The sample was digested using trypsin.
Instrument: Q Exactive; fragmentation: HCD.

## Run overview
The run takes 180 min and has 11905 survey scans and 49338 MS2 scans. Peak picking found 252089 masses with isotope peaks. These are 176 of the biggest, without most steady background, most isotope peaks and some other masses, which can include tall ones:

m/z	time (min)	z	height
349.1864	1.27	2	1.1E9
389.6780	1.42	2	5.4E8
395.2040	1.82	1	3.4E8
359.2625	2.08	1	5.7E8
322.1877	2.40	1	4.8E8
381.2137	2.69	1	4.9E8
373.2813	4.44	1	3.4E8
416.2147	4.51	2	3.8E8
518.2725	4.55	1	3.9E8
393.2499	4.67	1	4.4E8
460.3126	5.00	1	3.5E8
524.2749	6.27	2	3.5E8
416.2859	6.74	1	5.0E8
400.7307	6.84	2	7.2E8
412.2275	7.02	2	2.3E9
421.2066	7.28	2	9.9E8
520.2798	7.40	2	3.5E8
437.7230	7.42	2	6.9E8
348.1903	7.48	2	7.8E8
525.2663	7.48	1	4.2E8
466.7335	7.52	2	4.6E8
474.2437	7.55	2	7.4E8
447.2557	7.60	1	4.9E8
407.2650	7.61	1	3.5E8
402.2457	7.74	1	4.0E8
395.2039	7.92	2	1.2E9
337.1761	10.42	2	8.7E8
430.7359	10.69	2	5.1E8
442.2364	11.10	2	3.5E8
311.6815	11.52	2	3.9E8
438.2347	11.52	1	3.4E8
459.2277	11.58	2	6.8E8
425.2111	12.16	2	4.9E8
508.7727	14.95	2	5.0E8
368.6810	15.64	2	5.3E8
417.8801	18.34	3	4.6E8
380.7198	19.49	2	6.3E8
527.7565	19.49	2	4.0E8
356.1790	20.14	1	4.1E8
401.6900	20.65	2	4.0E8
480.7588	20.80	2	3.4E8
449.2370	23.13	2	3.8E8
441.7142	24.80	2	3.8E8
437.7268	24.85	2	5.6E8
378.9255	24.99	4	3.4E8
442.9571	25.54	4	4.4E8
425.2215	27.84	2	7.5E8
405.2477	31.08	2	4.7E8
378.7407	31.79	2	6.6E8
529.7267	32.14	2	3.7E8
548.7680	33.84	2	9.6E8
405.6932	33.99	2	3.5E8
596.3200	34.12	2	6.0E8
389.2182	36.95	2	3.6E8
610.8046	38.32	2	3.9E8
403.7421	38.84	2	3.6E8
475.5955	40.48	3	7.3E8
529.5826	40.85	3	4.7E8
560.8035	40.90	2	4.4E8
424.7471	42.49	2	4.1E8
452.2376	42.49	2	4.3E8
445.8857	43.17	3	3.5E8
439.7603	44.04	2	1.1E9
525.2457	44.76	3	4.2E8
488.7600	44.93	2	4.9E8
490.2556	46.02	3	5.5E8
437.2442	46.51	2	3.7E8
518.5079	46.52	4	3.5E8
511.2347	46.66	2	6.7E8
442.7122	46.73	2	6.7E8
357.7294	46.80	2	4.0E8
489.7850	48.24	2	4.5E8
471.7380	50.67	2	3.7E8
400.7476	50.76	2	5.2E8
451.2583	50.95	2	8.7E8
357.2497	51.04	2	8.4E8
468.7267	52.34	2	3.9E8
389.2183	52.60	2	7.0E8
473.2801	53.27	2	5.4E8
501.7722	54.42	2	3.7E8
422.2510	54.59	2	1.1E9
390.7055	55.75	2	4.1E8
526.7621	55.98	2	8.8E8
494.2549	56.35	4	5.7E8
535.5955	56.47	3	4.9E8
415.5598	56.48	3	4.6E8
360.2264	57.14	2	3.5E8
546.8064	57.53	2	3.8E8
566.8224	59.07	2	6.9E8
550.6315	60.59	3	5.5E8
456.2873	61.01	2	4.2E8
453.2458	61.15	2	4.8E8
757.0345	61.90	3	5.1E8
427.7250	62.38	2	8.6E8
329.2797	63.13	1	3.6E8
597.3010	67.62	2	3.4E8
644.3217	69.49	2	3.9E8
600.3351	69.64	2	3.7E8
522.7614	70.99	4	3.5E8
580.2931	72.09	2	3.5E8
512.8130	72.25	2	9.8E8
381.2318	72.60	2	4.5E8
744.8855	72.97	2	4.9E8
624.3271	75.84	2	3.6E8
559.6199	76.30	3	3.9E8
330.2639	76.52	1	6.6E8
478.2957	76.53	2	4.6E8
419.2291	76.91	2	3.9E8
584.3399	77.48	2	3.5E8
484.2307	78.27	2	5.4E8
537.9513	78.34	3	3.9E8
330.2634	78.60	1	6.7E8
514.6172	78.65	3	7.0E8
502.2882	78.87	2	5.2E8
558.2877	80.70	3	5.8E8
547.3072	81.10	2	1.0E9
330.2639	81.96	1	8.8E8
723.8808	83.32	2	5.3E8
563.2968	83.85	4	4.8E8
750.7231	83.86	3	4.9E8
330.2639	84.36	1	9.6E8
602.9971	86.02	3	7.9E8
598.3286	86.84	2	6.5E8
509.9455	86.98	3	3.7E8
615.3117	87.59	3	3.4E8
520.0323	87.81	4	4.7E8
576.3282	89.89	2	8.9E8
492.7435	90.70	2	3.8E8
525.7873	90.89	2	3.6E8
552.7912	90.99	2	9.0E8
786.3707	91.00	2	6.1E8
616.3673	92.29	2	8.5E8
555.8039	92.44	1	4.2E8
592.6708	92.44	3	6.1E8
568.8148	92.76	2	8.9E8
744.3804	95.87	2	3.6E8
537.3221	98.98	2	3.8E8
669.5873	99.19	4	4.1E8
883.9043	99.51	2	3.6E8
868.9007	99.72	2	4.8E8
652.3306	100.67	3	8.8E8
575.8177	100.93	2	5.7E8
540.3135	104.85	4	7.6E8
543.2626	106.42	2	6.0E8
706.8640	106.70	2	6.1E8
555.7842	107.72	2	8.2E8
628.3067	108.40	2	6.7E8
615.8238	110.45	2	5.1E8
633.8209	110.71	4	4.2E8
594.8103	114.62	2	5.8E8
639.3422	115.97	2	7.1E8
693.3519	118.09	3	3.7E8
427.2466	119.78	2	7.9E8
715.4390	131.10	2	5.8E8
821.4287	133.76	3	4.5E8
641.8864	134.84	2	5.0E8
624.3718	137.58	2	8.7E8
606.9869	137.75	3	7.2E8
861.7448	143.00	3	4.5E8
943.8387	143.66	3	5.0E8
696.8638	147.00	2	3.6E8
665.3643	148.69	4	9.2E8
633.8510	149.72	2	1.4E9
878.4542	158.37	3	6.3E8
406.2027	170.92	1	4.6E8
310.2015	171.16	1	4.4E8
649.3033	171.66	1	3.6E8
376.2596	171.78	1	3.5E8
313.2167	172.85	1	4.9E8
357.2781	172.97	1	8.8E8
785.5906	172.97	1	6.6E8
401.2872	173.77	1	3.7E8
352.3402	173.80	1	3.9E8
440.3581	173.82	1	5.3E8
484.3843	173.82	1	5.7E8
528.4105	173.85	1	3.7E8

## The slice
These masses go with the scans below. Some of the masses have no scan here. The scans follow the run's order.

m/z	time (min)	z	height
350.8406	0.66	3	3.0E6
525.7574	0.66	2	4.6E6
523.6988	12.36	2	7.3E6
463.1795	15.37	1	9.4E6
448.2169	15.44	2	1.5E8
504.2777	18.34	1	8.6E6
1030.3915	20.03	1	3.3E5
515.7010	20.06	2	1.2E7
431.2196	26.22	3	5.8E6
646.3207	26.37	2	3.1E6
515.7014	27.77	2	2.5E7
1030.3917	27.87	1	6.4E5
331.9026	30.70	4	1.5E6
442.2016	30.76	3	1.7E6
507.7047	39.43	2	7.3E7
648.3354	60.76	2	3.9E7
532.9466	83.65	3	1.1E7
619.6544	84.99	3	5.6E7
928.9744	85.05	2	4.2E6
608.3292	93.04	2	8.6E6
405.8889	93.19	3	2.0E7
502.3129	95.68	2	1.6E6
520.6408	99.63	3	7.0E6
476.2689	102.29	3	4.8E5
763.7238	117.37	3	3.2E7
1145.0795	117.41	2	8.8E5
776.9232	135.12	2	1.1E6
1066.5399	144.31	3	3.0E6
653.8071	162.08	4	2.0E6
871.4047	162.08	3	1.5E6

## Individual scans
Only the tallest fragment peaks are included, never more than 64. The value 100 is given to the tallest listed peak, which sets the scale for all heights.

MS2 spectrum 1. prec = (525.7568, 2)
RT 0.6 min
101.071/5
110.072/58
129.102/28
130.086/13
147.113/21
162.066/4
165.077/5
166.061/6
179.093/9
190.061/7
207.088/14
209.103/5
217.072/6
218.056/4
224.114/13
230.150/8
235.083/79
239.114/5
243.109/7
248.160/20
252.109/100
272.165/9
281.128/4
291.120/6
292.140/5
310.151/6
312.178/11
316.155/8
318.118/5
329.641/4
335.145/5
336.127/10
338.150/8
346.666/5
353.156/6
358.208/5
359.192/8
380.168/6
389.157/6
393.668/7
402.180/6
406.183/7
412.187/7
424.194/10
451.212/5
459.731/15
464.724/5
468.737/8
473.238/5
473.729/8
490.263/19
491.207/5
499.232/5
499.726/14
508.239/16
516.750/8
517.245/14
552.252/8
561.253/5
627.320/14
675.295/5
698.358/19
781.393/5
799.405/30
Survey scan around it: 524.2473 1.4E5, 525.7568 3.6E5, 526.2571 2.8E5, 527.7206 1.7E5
Peak assignments: 101.071 is Imm-Q | 110.072 is Imm-H | 129.102 is y1-H2O | 130.086 is y1-NH3 | 147.113 is y1 | 209.103 is AH internal | 224.114 is a2 | 230.150 is y2-H2O | 235.083 is b2-NH3 | 239.114 is HT internal | 243.109 is NQ internal | 248.160 is y2 | 252.109 is b2 | 281.128 is b5 2+ | 292.140 is HTA-H2O internal | 310.151 is HTA internal | 329.641 is b6-NH3 2+ | 335.145 is b3-H2O | 336.127 is b3-NH3 | 338.150 is b6 2+ | 353.156 is b3 | 358.208 is y3-H2O | 359.192 is y3-NH3 | 380.168 is HNQ internal | 393.668 is b7-NH3 2+ | 402.180 is b7 2+ | 406.183 is b4-H2O | 424.194 is b4 | 459.731 is y8-H2O 2+ | 468.737 is y8 2+ | 473.238 is y4-NH3 | 490.263 is y4 | 516.750 is p-H2O 2+ | 517.245 is p-NH3 2+ | 561.253 is b5 | 627.320 is y5 | 675.295 is b6 | 698.358 is y6 | 781.393 is y7-H2O | 799.405 is y7
Top candidate: NHTAHNQTK
Est. probability: 99%

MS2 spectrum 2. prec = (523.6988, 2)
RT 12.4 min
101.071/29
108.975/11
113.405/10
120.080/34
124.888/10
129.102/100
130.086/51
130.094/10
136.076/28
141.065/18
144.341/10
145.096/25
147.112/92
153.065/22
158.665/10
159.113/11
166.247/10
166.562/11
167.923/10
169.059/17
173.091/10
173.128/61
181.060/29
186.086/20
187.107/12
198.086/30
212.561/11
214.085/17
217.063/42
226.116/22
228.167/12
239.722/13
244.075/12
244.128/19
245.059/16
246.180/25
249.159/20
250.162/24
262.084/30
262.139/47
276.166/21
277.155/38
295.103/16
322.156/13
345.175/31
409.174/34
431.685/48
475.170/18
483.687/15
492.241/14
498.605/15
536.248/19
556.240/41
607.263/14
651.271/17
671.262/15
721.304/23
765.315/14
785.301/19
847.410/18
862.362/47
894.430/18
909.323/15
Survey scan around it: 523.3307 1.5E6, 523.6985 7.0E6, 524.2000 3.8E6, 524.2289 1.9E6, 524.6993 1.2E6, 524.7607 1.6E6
Peak assignments: 120.080 is Imm-F | 129.102 is y1-H2O | 130.086 is y1-NH3 | 147.112 is y1 | 198.086 is b2-CH4SO | 244.075 is b2-H2O | 244.128 is y2-H2O | 245.059 is b2-NH3 | 262.084 is b2 | 262.139 is y2 | 345.175 is y3-CH4SO | 409.174 is y3 | 492.241 is y4-CH4SO | 556.240 is y4 | 671.262 is y5 | 785.301 is y6
Top candidate: M(+15.99)NNDFM(+15.99)DK
Est. probability: 99%

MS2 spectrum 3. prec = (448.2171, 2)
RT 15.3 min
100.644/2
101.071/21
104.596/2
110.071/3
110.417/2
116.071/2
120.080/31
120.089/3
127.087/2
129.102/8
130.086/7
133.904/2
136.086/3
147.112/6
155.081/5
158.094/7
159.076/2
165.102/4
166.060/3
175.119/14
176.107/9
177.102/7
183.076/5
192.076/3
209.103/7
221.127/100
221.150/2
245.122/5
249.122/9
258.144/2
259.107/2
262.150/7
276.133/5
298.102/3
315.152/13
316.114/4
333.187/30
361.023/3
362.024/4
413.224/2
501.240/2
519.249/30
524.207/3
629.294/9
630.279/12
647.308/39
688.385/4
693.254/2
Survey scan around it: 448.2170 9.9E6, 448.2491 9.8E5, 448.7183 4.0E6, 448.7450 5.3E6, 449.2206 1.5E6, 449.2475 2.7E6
Peak assignments: 101.071 is Imm-Q | 120.080 is Imm-F | 158.094 is y1-NH3 | 159.076 is AS internal | 175.119 is y1 | 221.127 is a2 | 245.122 is y2-NH3 | 249.122 is b2 | 262.150 is y2 | 276.133 is FQ internal | 315.152 is y6-H2O 2+ | 333.187 is y3 | 501.240 is y5-H2O | 519.249 is y5 | 629.294 is y6-H2O | 630.279 is y6-NH3 | 647.308 is y6
Top candidate: TFQADASR
Est. probability: 95%

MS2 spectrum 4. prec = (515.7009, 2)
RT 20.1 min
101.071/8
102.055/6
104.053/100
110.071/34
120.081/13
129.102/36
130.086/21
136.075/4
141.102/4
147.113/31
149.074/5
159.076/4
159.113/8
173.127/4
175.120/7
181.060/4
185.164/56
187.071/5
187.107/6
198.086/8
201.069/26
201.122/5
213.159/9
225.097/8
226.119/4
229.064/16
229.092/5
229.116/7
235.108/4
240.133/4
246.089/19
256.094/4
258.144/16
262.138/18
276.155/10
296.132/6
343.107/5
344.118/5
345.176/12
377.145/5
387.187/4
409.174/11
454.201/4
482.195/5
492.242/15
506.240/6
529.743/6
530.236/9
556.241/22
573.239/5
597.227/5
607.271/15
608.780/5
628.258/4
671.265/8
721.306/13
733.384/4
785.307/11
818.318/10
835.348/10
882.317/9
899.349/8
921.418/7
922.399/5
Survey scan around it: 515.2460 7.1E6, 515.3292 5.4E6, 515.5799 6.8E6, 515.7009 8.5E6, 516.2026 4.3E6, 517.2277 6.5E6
Against scan 2, this peptide measures about 16.00 Da lighter. Shared peaks include scan 2's y1, y2, y3, y4, y5 and y6. Moved by the same mass: that scan's b2 to 246.089.
Peak assignments: 104.053 is Imm-M | 120.081 is Imm-F | 129.102 is y1-H2O | 130.086 is y1-NH3 | 147.113 is y1 | 229.064 is b2-NH3 | 246.089 is b2 | 262.138 is y2 | 343.107 is b3-NH3 | 344.118 is NND internal | 345.176 is y3-CH4SO | 377.145 is NDF internal | 409.174 is y3 | 492.242 is y4-CH4SO | 556.241 is y4 | 607.271 is y5-CH4SO | 671.265 is y5 | 721.306 is y6-CH4SO | 785.307 is y6 | 835.348 is y7-CH4SO | 882.317 is y7-NH3 | 899.349 is y7
Top candidate: MNNDFM(+15.99)DK
Est. probability: 99%

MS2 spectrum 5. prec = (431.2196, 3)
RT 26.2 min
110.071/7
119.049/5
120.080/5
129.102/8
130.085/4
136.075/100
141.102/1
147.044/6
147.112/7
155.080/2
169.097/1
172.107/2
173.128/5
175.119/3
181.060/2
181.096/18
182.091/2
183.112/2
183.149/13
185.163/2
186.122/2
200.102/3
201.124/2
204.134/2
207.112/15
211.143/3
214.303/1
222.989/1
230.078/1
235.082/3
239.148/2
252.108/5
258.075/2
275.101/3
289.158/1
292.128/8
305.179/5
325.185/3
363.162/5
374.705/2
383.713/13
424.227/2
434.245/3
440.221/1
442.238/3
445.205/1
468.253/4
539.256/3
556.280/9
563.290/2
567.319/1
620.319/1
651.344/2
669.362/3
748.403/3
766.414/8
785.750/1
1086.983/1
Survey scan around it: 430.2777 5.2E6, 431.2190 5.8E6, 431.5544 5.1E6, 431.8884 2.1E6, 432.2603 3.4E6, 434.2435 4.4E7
Peak assignments: 110.071 is Imm-H | 129.102 is y1-H2O | 130.085 is y1-NH3 | 136.075 is Imm-Y | 147.112 is y1 | 172.107 is QA-CO internal | 183.149 is PI-CO internal | 186.122 is y2-H2O | 200.102 is QA internal | 204.134 is y2 | 211.143 is PI internal | 252.108 is NH internal | 275.101 is b2-NH3 | 292.128 is b2 | 305.179 is y3 | 325.185 is PIN internal | 363.162 is b3 | 374.705 is y7-H2O 2+ | 383.713 is y7 2+ | 424.227 is y4-H2O | 442.238 is y4 | 539.256 is y5-NH3 | 556.280 is y5 | 563.290 is PINHT internal | 669.362 is y6 | 748.403 is y7-H2O | 766.414 is y7
Top candidate: YQAYPINHTGK
Est. probability: 99%

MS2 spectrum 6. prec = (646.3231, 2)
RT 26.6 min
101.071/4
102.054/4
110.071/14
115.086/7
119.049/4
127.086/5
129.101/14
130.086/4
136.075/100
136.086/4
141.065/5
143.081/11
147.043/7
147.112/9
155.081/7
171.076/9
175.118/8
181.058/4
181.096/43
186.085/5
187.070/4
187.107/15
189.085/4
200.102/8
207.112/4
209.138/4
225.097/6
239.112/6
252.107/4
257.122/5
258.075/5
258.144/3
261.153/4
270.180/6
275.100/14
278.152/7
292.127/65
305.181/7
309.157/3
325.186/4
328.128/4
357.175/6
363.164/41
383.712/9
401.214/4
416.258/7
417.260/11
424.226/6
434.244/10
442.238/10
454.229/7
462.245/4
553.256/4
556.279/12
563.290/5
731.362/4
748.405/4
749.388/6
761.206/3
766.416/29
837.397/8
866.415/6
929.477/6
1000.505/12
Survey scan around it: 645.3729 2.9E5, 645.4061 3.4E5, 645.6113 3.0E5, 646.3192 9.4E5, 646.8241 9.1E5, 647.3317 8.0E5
Same neutral mass as scan 5, in a different charge state and at about the same time. Recurring here: that scan's b2, b3, y1, y3, y4, y5, y7 and y7 2+.
Peak assignments: 101.071 is Imm-Q | 110.071 is Imm-H | 129.101 is y1-H2O | 130.086 is y1-NH3 | 136.075 is Imm-Y | 147.112 is y1 | 187.107 is y2-NH3 | 200.102 is QA internal | 239.112 is HT internal | 252.107 is NH internal | 275.100 is b2-NH3 | 292.127 is b2 | 305.181 is y3 | 325.186 is PIN internal | 363.164 is b3 | 383.712 is y7 2+ | 424.226 is y4-H2O | 442.238 is y4 | 462.245 is PINH internal | 556.279 is y5 | 563.290 is PINHT internal | 748.405 is y7-H2O | 749.388 is y7-NH3 | 766.416 is y7 | 929.477 is y8
Top candidate: YQAYPINHTGK
Est. probability: 99%

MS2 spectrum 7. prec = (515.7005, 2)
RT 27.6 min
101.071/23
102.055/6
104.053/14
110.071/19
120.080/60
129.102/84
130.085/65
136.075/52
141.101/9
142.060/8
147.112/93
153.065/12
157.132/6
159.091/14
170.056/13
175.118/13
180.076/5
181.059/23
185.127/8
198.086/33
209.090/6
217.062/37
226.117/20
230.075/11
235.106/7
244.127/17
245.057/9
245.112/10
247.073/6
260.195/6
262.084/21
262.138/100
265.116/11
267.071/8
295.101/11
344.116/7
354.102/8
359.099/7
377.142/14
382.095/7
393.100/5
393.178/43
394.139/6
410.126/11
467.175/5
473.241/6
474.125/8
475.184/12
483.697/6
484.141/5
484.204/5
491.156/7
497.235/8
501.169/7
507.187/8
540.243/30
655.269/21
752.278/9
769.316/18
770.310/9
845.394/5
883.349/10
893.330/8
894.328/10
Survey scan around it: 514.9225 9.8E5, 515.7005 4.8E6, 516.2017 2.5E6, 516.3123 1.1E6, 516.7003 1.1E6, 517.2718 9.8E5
Compared with scan 2, this peptide measures about 16.00 Da lighter. Shared peaks include scan 2's b2, y1 and y2. Shifted by that mass: that scan's y3 to 393.178, y4 to 540.243, y5 to 655.269, y6 to 769.316.
Peak assignments: 104.053 is Imm-M | 120.080 is Imm-F | 129.102 is y1-H2O | 130.085 is y1-NH3 | 147.112 is y1 | 198.086 is b2-CH4SO | 230.075 is ND internal | 244.127 is y2-H2O | 245.057 is b2-NH3 | 245.112 is y2-NH3 | 247.073 is MD internal | 262.084 is b2 | 262.138 is y2 | 344.116 is NND internal | 359.099 is b3-NH3 | 377.142 is NDF internal | 393.178 is y3 | 394.139 is DFM internal | 474.125 is b4-NH3 | 483.697 is p-CH4SO 2+ | 491.156 is b4 | 507.187 is p-NH3 2+ | 540.243 is y4 | 655.269 is y5 | 752.278 is y6-NH3 | 769.316 is y6 | 883.349 is y7
Top candidate: M(+15.99)NNDFMDK
Est. probability: 99%

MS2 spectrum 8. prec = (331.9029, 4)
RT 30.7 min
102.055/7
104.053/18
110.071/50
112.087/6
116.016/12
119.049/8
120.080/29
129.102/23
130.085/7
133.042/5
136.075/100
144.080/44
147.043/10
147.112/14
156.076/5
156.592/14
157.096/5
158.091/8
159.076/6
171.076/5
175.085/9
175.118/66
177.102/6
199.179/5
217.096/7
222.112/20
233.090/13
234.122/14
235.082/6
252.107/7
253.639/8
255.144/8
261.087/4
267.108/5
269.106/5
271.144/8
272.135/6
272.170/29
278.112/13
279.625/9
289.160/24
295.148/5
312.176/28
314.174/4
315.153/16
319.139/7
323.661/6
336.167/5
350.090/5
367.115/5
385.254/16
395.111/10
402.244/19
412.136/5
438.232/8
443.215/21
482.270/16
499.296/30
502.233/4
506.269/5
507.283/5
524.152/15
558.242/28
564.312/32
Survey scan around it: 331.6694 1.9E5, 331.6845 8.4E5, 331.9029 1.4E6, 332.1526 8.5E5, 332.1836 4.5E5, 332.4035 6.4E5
Peak assignments: 102.055 is Imm-E | 104.053 is Imm-M | 110.071 is Imm-H | 112.087 is Imm-R-NH3 | 133.042 is a1 | 156.592 is y2 2+ | 157.096 is y2 2+ 13C | 158.091 is y1-NH3 | 175.118 is y1 | 222.112 is y3 2+ | 279.625 is y4 2+ | 295.148 is y2-NH3 | 312.176 is y2 | 336.167 is y5 2+ | 395.111 is b3-NH3 | 412.136 is b3 | 443.215 is y3 | 524.152 is b4-NH3 | 558.242 is y4
Top candidate: C(+57.02)NHELIDMHR
Est. probability: 99%

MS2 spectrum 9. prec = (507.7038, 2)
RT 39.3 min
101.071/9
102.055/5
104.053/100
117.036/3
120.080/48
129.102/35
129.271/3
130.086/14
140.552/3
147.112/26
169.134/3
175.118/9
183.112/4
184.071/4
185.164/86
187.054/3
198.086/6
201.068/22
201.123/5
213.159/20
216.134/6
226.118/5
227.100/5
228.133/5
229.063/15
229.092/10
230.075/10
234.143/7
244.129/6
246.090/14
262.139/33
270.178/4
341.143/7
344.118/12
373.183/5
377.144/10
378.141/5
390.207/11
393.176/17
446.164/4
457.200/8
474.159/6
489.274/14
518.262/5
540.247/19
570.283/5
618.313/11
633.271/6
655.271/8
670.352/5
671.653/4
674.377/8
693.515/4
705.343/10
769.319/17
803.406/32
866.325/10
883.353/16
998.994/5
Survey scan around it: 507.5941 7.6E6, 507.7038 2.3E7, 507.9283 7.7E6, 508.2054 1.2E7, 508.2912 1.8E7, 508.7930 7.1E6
Against scan 7, the neutral mass is about 15.99 Da lighter. Shared peaks include scan 7's y1, y2, y3, y4, y5, y6 and y7. Moved by the same mass: scan 7's b2 to 246.090.
Peak assignments: 104.053 is Imm-M | 120.080 is Imm-F | 129.102 is y1-H2O | 130.086 is y1-NH3 | 147.112 is y1 | 229.063 is b2-NH3 | 229.092 is NN internal | 230.075 is ND internal | 244.129 is y2-H2O | 246.090 is b2 | 262.139 is y2 | 344.118 is NND internal | 377.144 is NDF internal | 393.176 is y3 | 540.247 is y4 | 655.271 is y5 | 769.319 is y6 | 866.325 is y7-NH3 | 883.353 is y7
Top candidate: MNNDFMDK
Est. probability: 99%

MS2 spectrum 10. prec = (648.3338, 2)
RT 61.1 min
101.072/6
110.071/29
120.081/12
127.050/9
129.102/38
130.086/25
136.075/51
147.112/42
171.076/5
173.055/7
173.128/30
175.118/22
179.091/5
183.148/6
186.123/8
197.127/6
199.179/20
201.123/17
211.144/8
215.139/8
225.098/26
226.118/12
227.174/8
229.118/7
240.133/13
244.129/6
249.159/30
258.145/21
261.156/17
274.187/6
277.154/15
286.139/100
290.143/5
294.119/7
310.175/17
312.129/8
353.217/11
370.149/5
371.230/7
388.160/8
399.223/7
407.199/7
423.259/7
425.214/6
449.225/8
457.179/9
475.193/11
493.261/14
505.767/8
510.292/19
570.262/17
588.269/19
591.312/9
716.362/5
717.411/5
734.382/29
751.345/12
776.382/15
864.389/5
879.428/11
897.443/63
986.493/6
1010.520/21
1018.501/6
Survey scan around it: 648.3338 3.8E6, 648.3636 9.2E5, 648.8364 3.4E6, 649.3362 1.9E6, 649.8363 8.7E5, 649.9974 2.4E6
Peak assignments: 110.071 is Imm-H | 129.102 is y1-H2O | 130.086 is y1-NH3 | 136.075 is Imm-Y | 147.112 is y1 | 173.055 is b2 | 173.128 is SL-CO internal | 199.179 is LI-CO internal | 201.123 is SL internal | 225.098 is SH internal | 227.174 is LI internal | 229.118 is DL internal | 249.159 is IY-CO internal | 258.145 is a3 | 277.154 is IY internal | 286.139 is b3 | 294.119 is SHS-H2O internal | 310.175 is y2 | 312.129 is SHS internal | 370.149 is YSH-H2O internal | 371.230 is a4 | 388.160 is YSH internal | 399.223 is b4 | 423.259 is y3 | 425.214 is SHSL internal | 449.225 is y7 2+ | 475.193 is YSHS internal | 493.261 is y4-NH3 | 505.767 is y8 2+ | 510.292 is y4 | 734.382 is y6 | 879.428 is y7-H2O | 897.443 is y7 | 986.493 is b9 | 1010.520 is y8
Top candidate: GDLIYSHSLYK
Est. probability: 99%

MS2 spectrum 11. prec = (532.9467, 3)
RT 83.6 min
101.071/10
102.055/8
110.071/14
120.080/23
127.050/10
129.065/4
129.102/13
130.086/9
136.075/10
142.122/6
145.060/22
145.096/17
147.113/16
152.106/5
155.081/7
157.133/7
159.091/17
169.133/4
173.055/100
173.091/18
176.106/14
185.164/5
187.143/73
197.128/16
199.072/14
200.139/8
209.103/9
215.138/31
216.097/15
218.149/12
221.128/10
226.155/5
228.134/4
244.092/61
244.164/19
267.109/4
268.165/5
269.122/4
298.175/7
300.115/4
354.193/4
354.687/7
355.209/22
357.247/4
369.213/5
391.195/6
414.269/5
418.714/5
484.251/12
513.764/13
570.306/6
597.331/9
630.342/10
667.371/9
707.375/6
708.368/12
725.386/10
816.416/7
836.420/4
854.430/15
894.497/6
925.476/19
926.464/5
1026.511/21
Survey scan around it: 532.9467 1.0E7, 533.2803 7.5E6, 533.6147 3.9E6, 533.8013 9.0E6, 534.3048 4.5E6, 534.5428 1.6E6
Peak assignments: 101.071 is Imm-Q | 102.055 is Imm-E | 110.071 is Imm-H | 129.065 is GA internal | 129.102 is y1-H2O | 130.086 is y1-NH3 | 145.060 is a2 | 145.096 is TA-CO internal | 147.113 is y1 | 155.081 is TA-H2O internal | 173.055 is b2 | 173.091 is TA internal | 187.143 is LT-CO internal | 197.128 is LT-H2O internal | 200.139 is y2-H2O | 209.103 is HA internal | 215.138 is LT internal | 216.097 is a3 | 218.149 is y2 | 244.092 is b3 | 267.109 is EH internal | 354.193 is y6-H2O 2+ | 354.687 is y6-NH3 2+ | 355.209 is y3 | 418.714 is y7-H2O 2+ | 484.251 is y4 | 513.764 is y9 2+ | 570.306 is y10 2+ | 597.331 is y5 | 707.375 is y6-H2O | 708.368 is y6-NH3 | 725.386 is y6 | 836.420 is y7-H2O | 854.430 is y7 | 925.476 is y8 | 1026.511 is y9
Top candidate: DGALTLTAEQIEHAK
Est. probability: 99%

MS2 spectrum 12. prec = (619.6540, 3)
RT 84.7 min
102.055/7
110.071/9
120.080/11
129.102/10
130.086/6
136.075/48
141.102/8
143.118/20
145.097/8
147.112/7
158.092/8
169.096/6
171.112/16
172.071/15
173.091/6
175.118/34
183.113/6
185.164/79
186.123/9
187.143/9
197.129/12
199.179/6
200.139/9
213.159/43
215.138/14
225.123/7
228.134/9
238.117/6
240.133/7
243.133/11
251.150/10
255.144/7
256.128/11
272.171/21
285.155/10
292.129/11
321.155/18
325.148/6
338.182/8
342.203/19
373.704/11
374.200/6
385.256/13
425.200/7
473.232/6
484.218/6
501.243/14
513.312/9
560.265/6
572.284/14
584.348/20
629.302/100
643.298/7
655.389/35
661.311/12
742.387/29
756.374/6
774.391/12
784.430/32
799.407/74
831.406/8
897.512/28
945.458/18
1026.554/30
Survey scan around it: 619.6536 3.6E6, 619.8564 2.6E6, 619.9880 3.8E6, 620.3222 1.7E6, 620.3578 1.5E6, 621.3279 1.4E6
Peak assignments: 136.075 is Imm-Y | 143.118 is IG-CO internal | 145.097 is a2 | 158.092 is y1-NH3 | 171.112 is IG internal | 172.071 is GN internal | 173.091 is b2 | 175.118 is y1 | 187.143 is TI-CO internal | 197.129 is TI-H2O internal | 200.139 is NL-CO internal | 215.138 is TI internal | 228.134 is NL internal | 285.155 is IGN internal | 292.129 is GAY internal | 321.155 is y2-NH3 | 338.182 is y2 | 374.200 is TSK(+57.02) internal | 473.232 is b9 2+ | 484.218 is y3-NH3 | 501.243 is y3 | 560.265 is b5 | 572.284 is y4 | 629.302 is y5 | 643.298 is b6-H2O | 661.311 is b6 | 742.387 is y6 | 774.391 is b7 | 799.407 is y7 | 831.406 is b8 | 945.458 is b9
Top candidate: ATSK(+57.02)DTIGNLGLGAYYR
Est. probability: 70%

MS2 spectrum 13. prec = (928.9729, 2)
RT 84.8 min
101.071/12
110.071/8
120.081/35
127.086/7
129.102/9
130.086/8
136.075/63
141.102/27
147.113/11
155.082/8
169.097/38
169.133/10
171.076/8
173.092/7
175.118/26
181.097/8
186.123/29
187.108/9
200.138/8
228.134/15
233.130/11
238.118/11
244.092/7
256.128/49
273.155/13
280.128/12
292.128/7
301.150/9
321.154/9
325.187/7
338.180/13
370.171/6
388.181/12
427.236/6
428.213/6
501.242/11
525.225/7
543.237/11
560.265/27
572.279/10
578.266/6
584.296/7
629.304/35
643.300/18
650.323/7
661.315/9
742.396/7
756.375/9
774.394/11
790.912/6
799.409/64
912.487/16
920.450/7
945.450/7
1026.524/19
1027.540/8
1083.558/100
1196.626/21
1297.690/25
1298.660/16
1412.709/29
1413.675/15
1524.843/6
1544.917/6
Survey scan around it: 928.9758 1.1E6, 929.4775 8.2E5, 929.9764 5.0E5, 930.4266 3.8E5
Peak assignments: 136.075 is Imm-Y | 155.082 is b2-H2O | 173.092 is b2 | 175.118 is y1 | 200.138 is NL-CO internal | 228.134 is NL internal | 273.155 is SK(+57.02) internal | 292.128 is GAY internal | 301.150 is K(+57.02)D internal | 321.154 is y2-NH3 | 338.180 is y2 | 370.171 is SK(+57.02)D-H2O internal | 388.181 is SK(+57.02)D internal | 427.236 is b4-H2O | 428.213 is b4-NH3 | 501.242 is y3 | 543.237 is b5-NH3 | 560.265 is b5 | 572.279 is y4 | 629.304 is y5 | 643.300 is b6-H2O | 661.315 is b6 | 742.396 is y6 | 756.375 is b7-H2O | 774.394 is b7 | 790.912 is y14-NH3 2+ | 799.409 is y7 | 912.487 is y8 | 920.450 is p-NH3 2+ | 945.450 is b9 | 1026.524 is y9 | 1083.558 is y10 | 1196.626 is y11 | 1297.690 is y12 | 1412.709 is y13
Top candidate: ATSK(+57.02)DTIGNLGLGAYYR
Est. probability: 75%

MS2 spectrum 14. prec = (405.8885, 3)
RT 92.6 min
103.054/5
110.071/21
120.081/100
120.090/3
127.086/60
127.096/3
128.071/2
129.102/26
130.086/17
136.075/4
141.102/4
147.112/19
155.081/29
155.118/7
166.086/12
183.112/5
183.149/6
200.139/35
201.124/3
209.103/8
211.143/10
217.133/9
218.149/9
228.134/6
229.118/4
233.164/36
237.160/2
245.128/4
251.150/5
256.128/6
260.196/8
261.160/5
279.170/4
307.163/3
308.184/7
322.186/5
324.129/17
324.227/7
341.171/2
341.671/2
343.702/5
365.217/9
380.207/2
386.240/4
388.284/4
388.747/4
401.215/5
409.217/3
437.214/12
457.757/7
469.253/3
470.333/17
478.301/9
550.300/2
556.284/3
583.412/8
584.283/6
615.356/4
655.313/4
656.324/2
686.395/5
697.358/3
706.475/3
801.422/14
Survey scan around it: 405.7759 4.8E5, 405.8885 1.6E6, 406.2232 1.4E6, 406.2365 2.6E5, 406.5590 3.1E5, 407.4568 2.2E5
Peak assignments: 110.071 is Imm-H | 120.081 is Imm-F | 127.086 is a2 | 129.102 is y1-H2O | 130.086 is y1-NH3 | 147.112 is y1 | 155.081 is b2 | 183.112 is y3 2+ | 200.139 is y2-H2O | 201.124 is y2-NH3 | 209.103 is AH internal | 217.133 is PF-CO internal | 218.149 is y2 | 229.118 is ID internal | 233.164 is FI-CO internal | 245.128 is PF internal | 251.150 is HL internal | 261.160 is FI internal | 308.184 is y5 2+ | 322.186 is AHL internal | 324.129 is DAH internal | 343.702 is y6 2+ | 365.217 is y3 | 401.215 is y7 2+ | 437.214 is IDAH internal | 457.757 is y8 2+ | 469.253 is AHLF internal | 478.301 is y4 | 615.356 is y5 | 686.395 is y6 | 801.422 is y7
Top candidate: GPFIDAHLFAK
Est. probability: 99%

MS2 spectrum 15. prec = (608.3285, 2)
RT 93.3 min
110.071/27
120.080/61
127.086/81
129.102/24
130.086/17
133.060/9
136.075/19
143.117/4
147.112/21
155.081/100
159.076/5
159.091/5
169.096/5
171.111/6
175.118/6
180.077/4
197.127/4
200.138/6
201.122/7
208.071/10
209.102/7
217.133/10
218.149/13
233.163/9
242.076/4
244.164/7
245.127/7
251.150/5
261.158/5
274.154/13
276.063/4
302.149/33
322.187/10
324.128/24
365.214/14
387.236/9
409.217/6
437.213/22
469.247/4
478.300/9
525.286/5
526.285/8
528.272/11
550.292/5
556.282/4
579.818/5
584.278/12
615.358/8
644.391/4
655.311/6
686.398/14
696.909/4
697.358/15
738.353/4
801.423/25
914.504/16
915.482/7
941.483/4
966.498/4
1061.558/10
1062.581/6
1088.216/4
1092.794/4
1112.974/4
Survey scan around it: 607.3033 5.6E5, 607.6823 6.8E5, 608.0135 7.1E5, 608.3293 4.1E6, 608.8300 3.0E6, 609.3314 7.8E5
The same neutral mass as scan 14, at another charge. The peaks in common include that scan's b2, y1, y2, y3, y4, y5, y6 and y7.
Peak assignments: 110.071 is Imm-H | 120.080 is Imm-F | 127.086 is a2 | 129.102 is y1-H2O | 130.086 is y1-NH3 | 147.112 is y1 | 155.081 is b2 | 200.138 is y2-H2O | 201.122 is y2-NH3 | 209.102 is AH internal | 217.133 is PF-CO internal | 218.149 is y2 | 233.163 is FI-CO internal | 245.127 is PF internal | 251.150 is HL internal | 261.158 is FI internal | 274.154 is a3 | 302.149 is b3 | 322.187 is AHL internal | 324.128 is DAH internal | 365.214 is y3 | 437.213 is IDAH internal | 478.300 is y4 | 579.818 is y10 2+ | 615.358 is y5 | 686.398 is y6 | 738.353 is b7 | 801.423 is y7 | 914.504 is y8
Top candidate: GPFIDAHLFAK
Est. probability: 99%

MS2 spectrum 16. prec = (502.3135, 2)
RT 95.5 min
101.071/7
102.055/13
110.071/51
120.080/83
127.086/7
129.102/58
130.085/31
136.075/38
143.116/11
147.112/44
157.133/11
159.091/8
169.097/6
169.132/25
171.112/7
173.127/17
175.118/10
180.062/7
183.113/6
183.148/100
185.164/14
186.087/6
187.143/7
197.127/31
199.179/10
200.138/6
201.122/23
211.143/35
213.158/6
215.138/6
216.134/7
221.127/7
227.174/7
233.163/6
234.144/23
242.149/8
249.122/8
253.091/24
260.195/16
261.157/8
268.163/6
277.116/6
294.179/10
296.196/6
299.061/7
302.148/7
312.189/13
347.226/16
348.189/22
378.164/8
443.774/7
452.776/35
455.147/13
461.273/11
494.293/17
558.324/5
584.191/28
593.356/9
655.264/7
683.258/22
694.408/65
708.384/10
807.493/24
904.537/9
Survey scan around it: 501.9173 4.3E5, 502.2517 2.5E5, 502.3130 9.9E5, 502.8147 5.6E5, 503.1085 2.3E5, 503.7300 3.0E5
Peak assignments: 120.080 is Imm-F | 129.102 is y1-H2O | 130.085 is y1-NH3 | 147.112 is y1 | 169.132 is a2 | 197.127 is b2 | 216.134 is y2-H2O | 234.144 is y2 | 294.179 is PIT-H2O internal | 312.189 is PIT internal | 347.226 is y3 | 348.189 is TVF internal | 443.774 is y8-H2O 2+ | 452.776 is y8 2+ | 461.273 is ITVF internal | 494.293 is y4 | 558.324 is PITVF internal | 593.356 is y5 | 694.408 is y6 | 807.493 is y7 | 904.537 is y8
Top candidate: VPITVFLSK
Est. probability: 99%

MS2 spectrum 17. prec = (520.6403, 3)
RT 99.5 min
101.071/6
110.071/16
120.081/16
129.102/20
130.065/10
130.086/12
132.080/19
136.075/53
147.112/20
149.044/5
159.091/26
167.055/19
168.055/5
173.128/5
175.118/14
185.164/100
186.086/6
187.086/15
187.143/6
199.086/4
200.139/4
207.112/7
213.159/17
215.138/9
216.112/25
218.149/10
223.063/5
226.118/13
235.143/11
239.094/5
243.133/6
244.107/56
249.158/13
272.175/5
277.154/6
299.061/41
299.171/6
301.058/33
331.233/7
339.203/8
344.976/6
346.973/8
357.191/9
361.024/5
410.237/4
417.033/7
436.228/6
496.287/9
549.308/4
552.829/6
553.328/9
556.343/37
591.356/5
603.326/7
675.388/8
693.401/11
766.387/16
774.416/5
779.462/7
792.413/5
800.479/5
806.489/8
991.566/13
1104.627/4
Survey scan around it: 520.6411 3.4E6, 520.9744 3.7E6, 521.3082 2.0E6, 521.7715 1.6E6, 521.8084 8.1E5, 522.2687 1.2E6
Peak assignments: 101.071 is Imm-Q | 110.071 is Imm-H | 129.102 is y1-H2O | 130.086 is y1-NH3 | 147.112 is y1 | 159.091 is Imm-W | 185.164 is a2 | 200.139 is y2-H2O | 213.159 is b2 | 218.149 is y2 | 299.171 is LGQ internal | 331.233 is y3 | 339.203 is PQI internal | 357.191 is IGW internal | 410.237 is PQIA internal | 436.228 is GQLH internal | 496.287 is y9 2+ | 552.829 is y10 2+ | 556.343 is y5 | 693.401 is y6 | 806.489 is y7 | 991.566 is y9
Top candidate: VIGWLGQLHPQIAK
Est. probability: 99%

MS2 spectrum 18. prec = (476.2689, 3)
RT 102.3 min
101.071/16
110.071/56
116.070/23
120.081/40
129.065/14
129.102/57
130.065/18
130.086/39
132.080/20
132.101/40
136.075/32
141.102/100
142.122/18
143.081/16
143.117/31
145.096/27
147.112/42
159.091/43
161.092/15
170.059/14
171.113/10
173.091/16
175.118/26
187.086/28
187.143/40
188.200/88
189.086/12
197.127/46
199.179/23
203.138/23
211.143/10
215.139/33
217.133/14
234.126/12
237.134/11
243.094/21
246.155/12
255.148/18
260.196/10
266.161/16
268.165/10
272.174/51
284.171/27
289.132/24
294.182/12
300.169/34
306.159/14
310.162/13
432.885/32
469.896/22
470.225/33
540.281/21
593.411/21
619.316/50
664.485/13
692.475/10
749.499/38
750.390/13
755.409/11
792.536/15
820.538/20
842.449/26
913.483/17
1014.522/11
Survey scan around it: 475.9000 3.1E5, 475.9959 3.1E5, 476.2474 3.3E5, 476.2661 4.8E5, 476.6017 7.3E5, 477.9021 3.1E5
Peak assignments: 110.071 is Imm-H | 120.081 is Imm-F | 129.102 is y1-H2O | 130.086 is y1-NH3 | 147.112 is y1 | 159.091 is Imm-W | 266.161 is y2-H2O | 272.174 is a2 | 284.171 is y2 | 300.169 is b2 | 755.409 is y7 | 842.449 is y8 | 913.483 is y9 | 1014.522 is y10
Top candidate: LWLTASGGPFLHK
Est. probability: 99%

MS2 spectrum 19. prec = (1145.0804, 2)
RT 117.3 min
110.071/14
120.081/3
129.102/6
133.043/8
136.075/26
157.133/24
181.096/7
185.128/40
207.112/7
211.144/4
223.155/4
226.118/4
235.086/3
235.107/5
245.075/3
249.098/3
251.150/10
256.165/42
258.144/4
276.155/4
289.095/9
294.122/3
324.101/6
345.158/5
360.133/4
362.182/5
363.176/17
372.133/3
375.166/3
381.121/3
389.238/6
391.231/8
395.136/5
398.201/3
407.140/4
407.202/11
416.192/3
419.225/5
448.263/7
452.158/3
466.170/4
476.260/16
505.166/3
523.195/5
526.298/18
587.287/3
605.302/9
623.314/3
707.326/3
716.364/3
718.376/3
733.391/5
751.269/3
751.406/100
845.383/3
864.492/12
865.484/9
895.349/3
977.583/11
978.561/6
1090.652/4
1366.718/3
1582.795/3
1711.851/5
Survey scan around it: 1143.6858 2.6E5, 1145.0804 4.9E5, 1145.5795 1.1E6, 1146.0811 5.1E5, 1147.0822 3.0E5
Peak assignments: 110.071 is Imm-H | 120.081 is Imm-F | 129.102 is y1-H2O | 133.043 is Imm-C(cam) | 136.075 is Imm-Y | 157.133 is a2 | 185.128 is b2 | 207.112 is AY-CO internal | 211.144 is IP internal | 223.155 is HI-CO internal | 226.118 is PQ internal | 235.107 is AY internal | 245.075 is DE internal | 251.150 is HI internal | 256.165 is b3 | 258.144 is y2-H2O | 276.155 is y2 | 289.095 is C(+57.02)GA internal | 324.101 is YC(+57.02) internal | 363.176 is PQH internal | 381.121 is YC(+57.02)G internal | 389.238 is y3 | 391.231 is a4 | 395.136 is AYC(+57.02) internal | 419.225 is b4 | 452.158 is AYC(+57.02)G internal | 476.260 is IPQH internal | 526.298 is y4 | 605.302 is PQHIE internal | 733.391 is y6-H2O | 751.406 is y6 | 864.492 is y7 | 977.583 is y8 | 1090.652 is y9
Top candidate: AIAYC(+57.02)GATDEFILIPQHIEK
Est. probability: 99%

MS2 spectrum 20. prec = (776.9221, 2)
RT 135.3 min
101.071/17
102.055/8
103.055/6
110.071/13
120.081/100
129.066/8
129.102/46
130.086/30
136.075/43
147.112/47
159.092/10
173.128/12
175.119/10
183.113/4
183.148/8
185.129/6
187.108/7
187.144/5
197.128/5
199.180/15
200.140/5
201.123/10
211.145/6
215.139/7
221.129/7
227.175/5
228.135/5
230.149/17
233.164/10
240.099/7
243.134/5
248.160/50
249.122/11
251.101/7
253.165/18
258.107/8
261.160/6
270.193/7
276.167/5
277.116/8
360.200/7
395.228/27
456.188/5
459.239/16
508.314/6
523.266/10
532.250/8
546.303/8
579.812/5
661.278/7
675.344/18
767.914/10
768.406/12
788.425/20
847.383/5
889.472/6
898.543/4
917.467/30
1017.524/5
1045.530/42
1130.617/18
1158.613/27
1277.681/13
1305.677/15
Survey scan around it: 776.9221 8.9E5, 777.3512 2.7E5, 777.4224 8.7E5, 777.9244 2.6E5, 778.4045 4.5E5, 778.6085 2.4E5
Peak assignments: 101.071 is Imm-Q | 102.055 is Imm-E | 120.081 is Imm-F | 129.102 is y1-H2O | 130.086 is y1-NH3 | 147.112 is y1 | 215.139 is EL-CO internal | 221.129 is FT-CO internal | 230.149 is y2-H2O | 233.164 is LF-CO internal | 240.099 is EQ-H2O internal | 243.134 is EL internal | 248.160 is y2 | 249.122 is FT internal | 253.165 is b2-NH3 | 258.107 is EQ internal | 261.160 is LF internal | 270.193 is b2 | 277.116 is FE internal | 395.228 is y3 | 459.239 is b7 2+ | 508.314 is y4 | 523.266 is b8 2+ | 546.303 is b4 | 579.812 is b9 2+ | 675.344 is b5 | 767.914 is p-H2O 2+ | 768.406 is p-NH3 2+ | 788.425 is b6 | 889.472 is a7 | 917.467 is b7 | 1045.530 is b8 | 1130.617 is a9 | 1158.613 is b9 | 1277.681 is a10 | 1305.677 is b10
Top candidate: LRFEELEQLFTK
Est. probability: 99%

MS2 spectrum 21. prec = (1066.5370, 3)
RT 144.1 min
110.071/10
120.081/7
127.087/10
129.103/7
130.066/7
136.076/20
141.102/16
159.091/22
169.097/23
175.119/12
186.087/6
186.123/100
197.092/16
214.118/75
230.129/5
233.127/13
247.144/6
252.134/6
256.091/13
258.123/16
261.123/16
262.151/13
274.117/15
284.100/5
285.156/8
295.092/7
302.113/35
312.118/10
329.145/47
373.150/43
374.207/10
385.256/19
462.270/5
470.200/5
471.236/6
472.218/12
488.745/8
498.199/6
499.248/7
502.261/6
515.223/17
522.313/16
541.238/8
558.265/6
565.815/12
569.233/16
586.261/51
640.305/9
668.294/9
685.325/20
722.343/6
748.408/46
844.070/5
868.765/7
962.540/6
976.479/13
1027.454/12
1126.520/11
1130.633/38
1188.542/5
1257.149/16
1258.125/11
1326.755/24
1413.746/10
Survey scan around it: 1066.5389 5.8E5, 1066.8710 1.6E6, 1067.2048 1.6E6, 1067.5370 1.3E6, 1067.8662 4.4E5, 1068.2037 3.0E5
Peak assignments: 110.071 is Imm-H | 136.076 is Imm-Y | 141.102 is PA-CO internal | 159.091 is Imm-W | 169.097 is PA internal | 175.119 is y1 | 186.087 is QG internal | 186.123 is a2 | 197.092 is b2-NH3 | 214.118 is b2 | 230.129 is WA-CO internal | 233.127 is PY-CO internal | 258.123 is WA internal | 261.123 is PY internal | 274.117 is DW-CO internal | 302.113 is DW internal | 312.118 is b3-NH3 | 329.145 is b3 | 373.150 is DWA internal | 374.207 is PYL internal | 385.256 is y3 | 472.218 is VDWA internal | 498.199 is b4-NH3 | 502.261 is PYLQ internal | 515.223 is b4 | 522.313 is y4 | 558.265 is a5 | 565.815 is y10 2+ | 569.233 is b5-NH3 | 586.261 is b5 | 685.325 is b6 | 748.408 is y6 | 962.540 is y8 | 1130.633 is y10 | 1257.149 is y22 2+ | 1326.755 is y12
Top candidate: NVDWAVPYLQGYTNYSPVPATLPEHPLR
Est. probability: 90%

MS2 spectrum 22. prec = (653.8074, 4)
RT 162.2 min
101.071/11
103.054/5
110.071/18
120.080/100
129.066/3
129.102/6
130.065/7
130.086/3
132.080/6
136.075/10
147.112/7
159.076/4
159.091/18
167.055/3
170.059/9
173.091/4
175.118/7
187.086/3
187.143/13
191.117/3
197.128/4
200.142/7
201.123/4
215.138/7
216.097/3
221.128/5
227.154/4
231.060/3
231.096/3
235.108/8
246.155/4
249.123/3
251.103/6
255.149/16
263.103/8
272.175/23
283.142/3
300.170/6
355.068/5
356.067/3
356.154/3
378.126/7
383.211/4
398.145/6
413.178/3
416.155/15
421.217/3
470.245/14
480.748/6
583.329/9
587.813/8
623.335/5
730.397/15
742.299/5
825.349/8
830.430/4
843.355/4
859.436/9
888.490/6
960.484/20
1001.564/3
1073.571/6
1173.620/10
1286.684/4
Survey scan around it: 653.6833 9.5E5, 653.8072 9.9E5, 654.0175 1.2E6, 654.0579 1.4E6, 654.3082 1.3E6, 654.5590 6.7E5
Peak assignments: 101.071 is Imm-Q | 110.071 is Imm-H | 120.080 is Imm-F | 136.075 is Imm-Y | 173.091 is AT internal | 175.118 is y1 | 187.143 is TL-CO internal | 197.128 is TL-H2O internal | 201.123 is LS internal | 215.138 is TL internal | 221.128 is TF-CO internal | 231.060 is DD internal | 231.096 is TE internal | 235.108 is FD-CO internal | 246.155 is y2 | 249.123 is TF internal | 251.103 is a2 | 263.103 is FD internal | 378.126 is FDD internal | 383.211 is y3 | 398.145 is b3-H2O | 413.178 is b7-H2O 2+ | 416.155 is b3 | 421.217 is y7-H2O 2+ | 470.245 is y4 | 480.748 is y8 2+ | 583.329 is y5 | 587.813 is y10 2+ | 623.335 is y11 2+ | 730.397 is y6 | 825.349 is b7-H2O | 843.355 is b7 | 859.436 is y7 | 960.484 is y8 | 1073.571 is y9
Top candidate: DYHPTQTFDDFATLTEFLSHAR
Est. probability: 99%

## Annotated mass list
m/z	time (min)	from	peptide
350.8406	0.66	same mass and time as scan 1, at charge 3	NHTAHNQTK
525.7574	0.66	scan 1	NHTAHNQTK
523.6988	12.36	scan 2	M(+15.99)NNDFM(+15.99)DK
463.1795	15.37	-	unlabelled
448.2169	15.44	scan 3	TFQADASR
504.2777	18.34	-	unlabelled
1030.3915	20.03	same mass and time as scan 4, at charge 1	MNNDFM(+15.99)DK
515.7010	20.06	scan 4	MNNDFM(+15.99)DK
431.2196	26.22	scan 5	YQAYPINHTGK
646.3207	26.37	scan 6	YQAYPINHTGK
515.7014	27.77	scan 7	M(+15.99)NNDFMDK
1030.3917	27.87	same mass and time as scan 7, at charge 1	M(+15.99)NNDFMDK
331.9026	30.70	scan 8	C(+57.02)NHELIDMHR
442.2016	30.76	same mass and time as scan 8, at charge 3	C(+57.02)NHELIDMHR
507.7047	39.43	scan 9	MNNDFMDK
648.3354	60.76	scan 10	GDLIYSHSLYK
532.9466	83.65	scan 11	DGALTLTAEQIEHAK
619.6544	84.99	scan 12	ATSK(+57.02)DTIGNLGLGAYYR (uncertain)
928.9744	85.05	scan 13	ATSK(+57.02)DTIGNLGLGAYYR (uncertain)
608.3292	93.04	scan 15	GPFIDAHLFAK
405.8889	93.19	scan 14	GPFIDAHLFAK
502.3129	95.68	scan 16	VPITVFLSK
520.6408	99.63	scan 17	VIGWLGQLHPQIAK
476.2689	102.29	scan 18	LWLTASGGPFLHK
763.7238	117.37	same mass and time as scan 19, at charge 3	AIAYC(+57.02)GATDEFILIPQHIEK
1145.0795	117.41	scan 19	AIAYC(+57.02)GATDEFILIPQHIEK
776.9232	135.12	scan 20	LRFEELEQLFTK
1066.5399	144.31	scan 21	NVDWAVPYLQGYTNYSPVPATLPEHPLR
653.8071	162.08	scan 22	DYHPTQTFDDFATLTEFLSHAR
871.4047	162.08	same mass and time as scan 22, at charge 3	DYHPTQTFDDFATLTEFLSHAR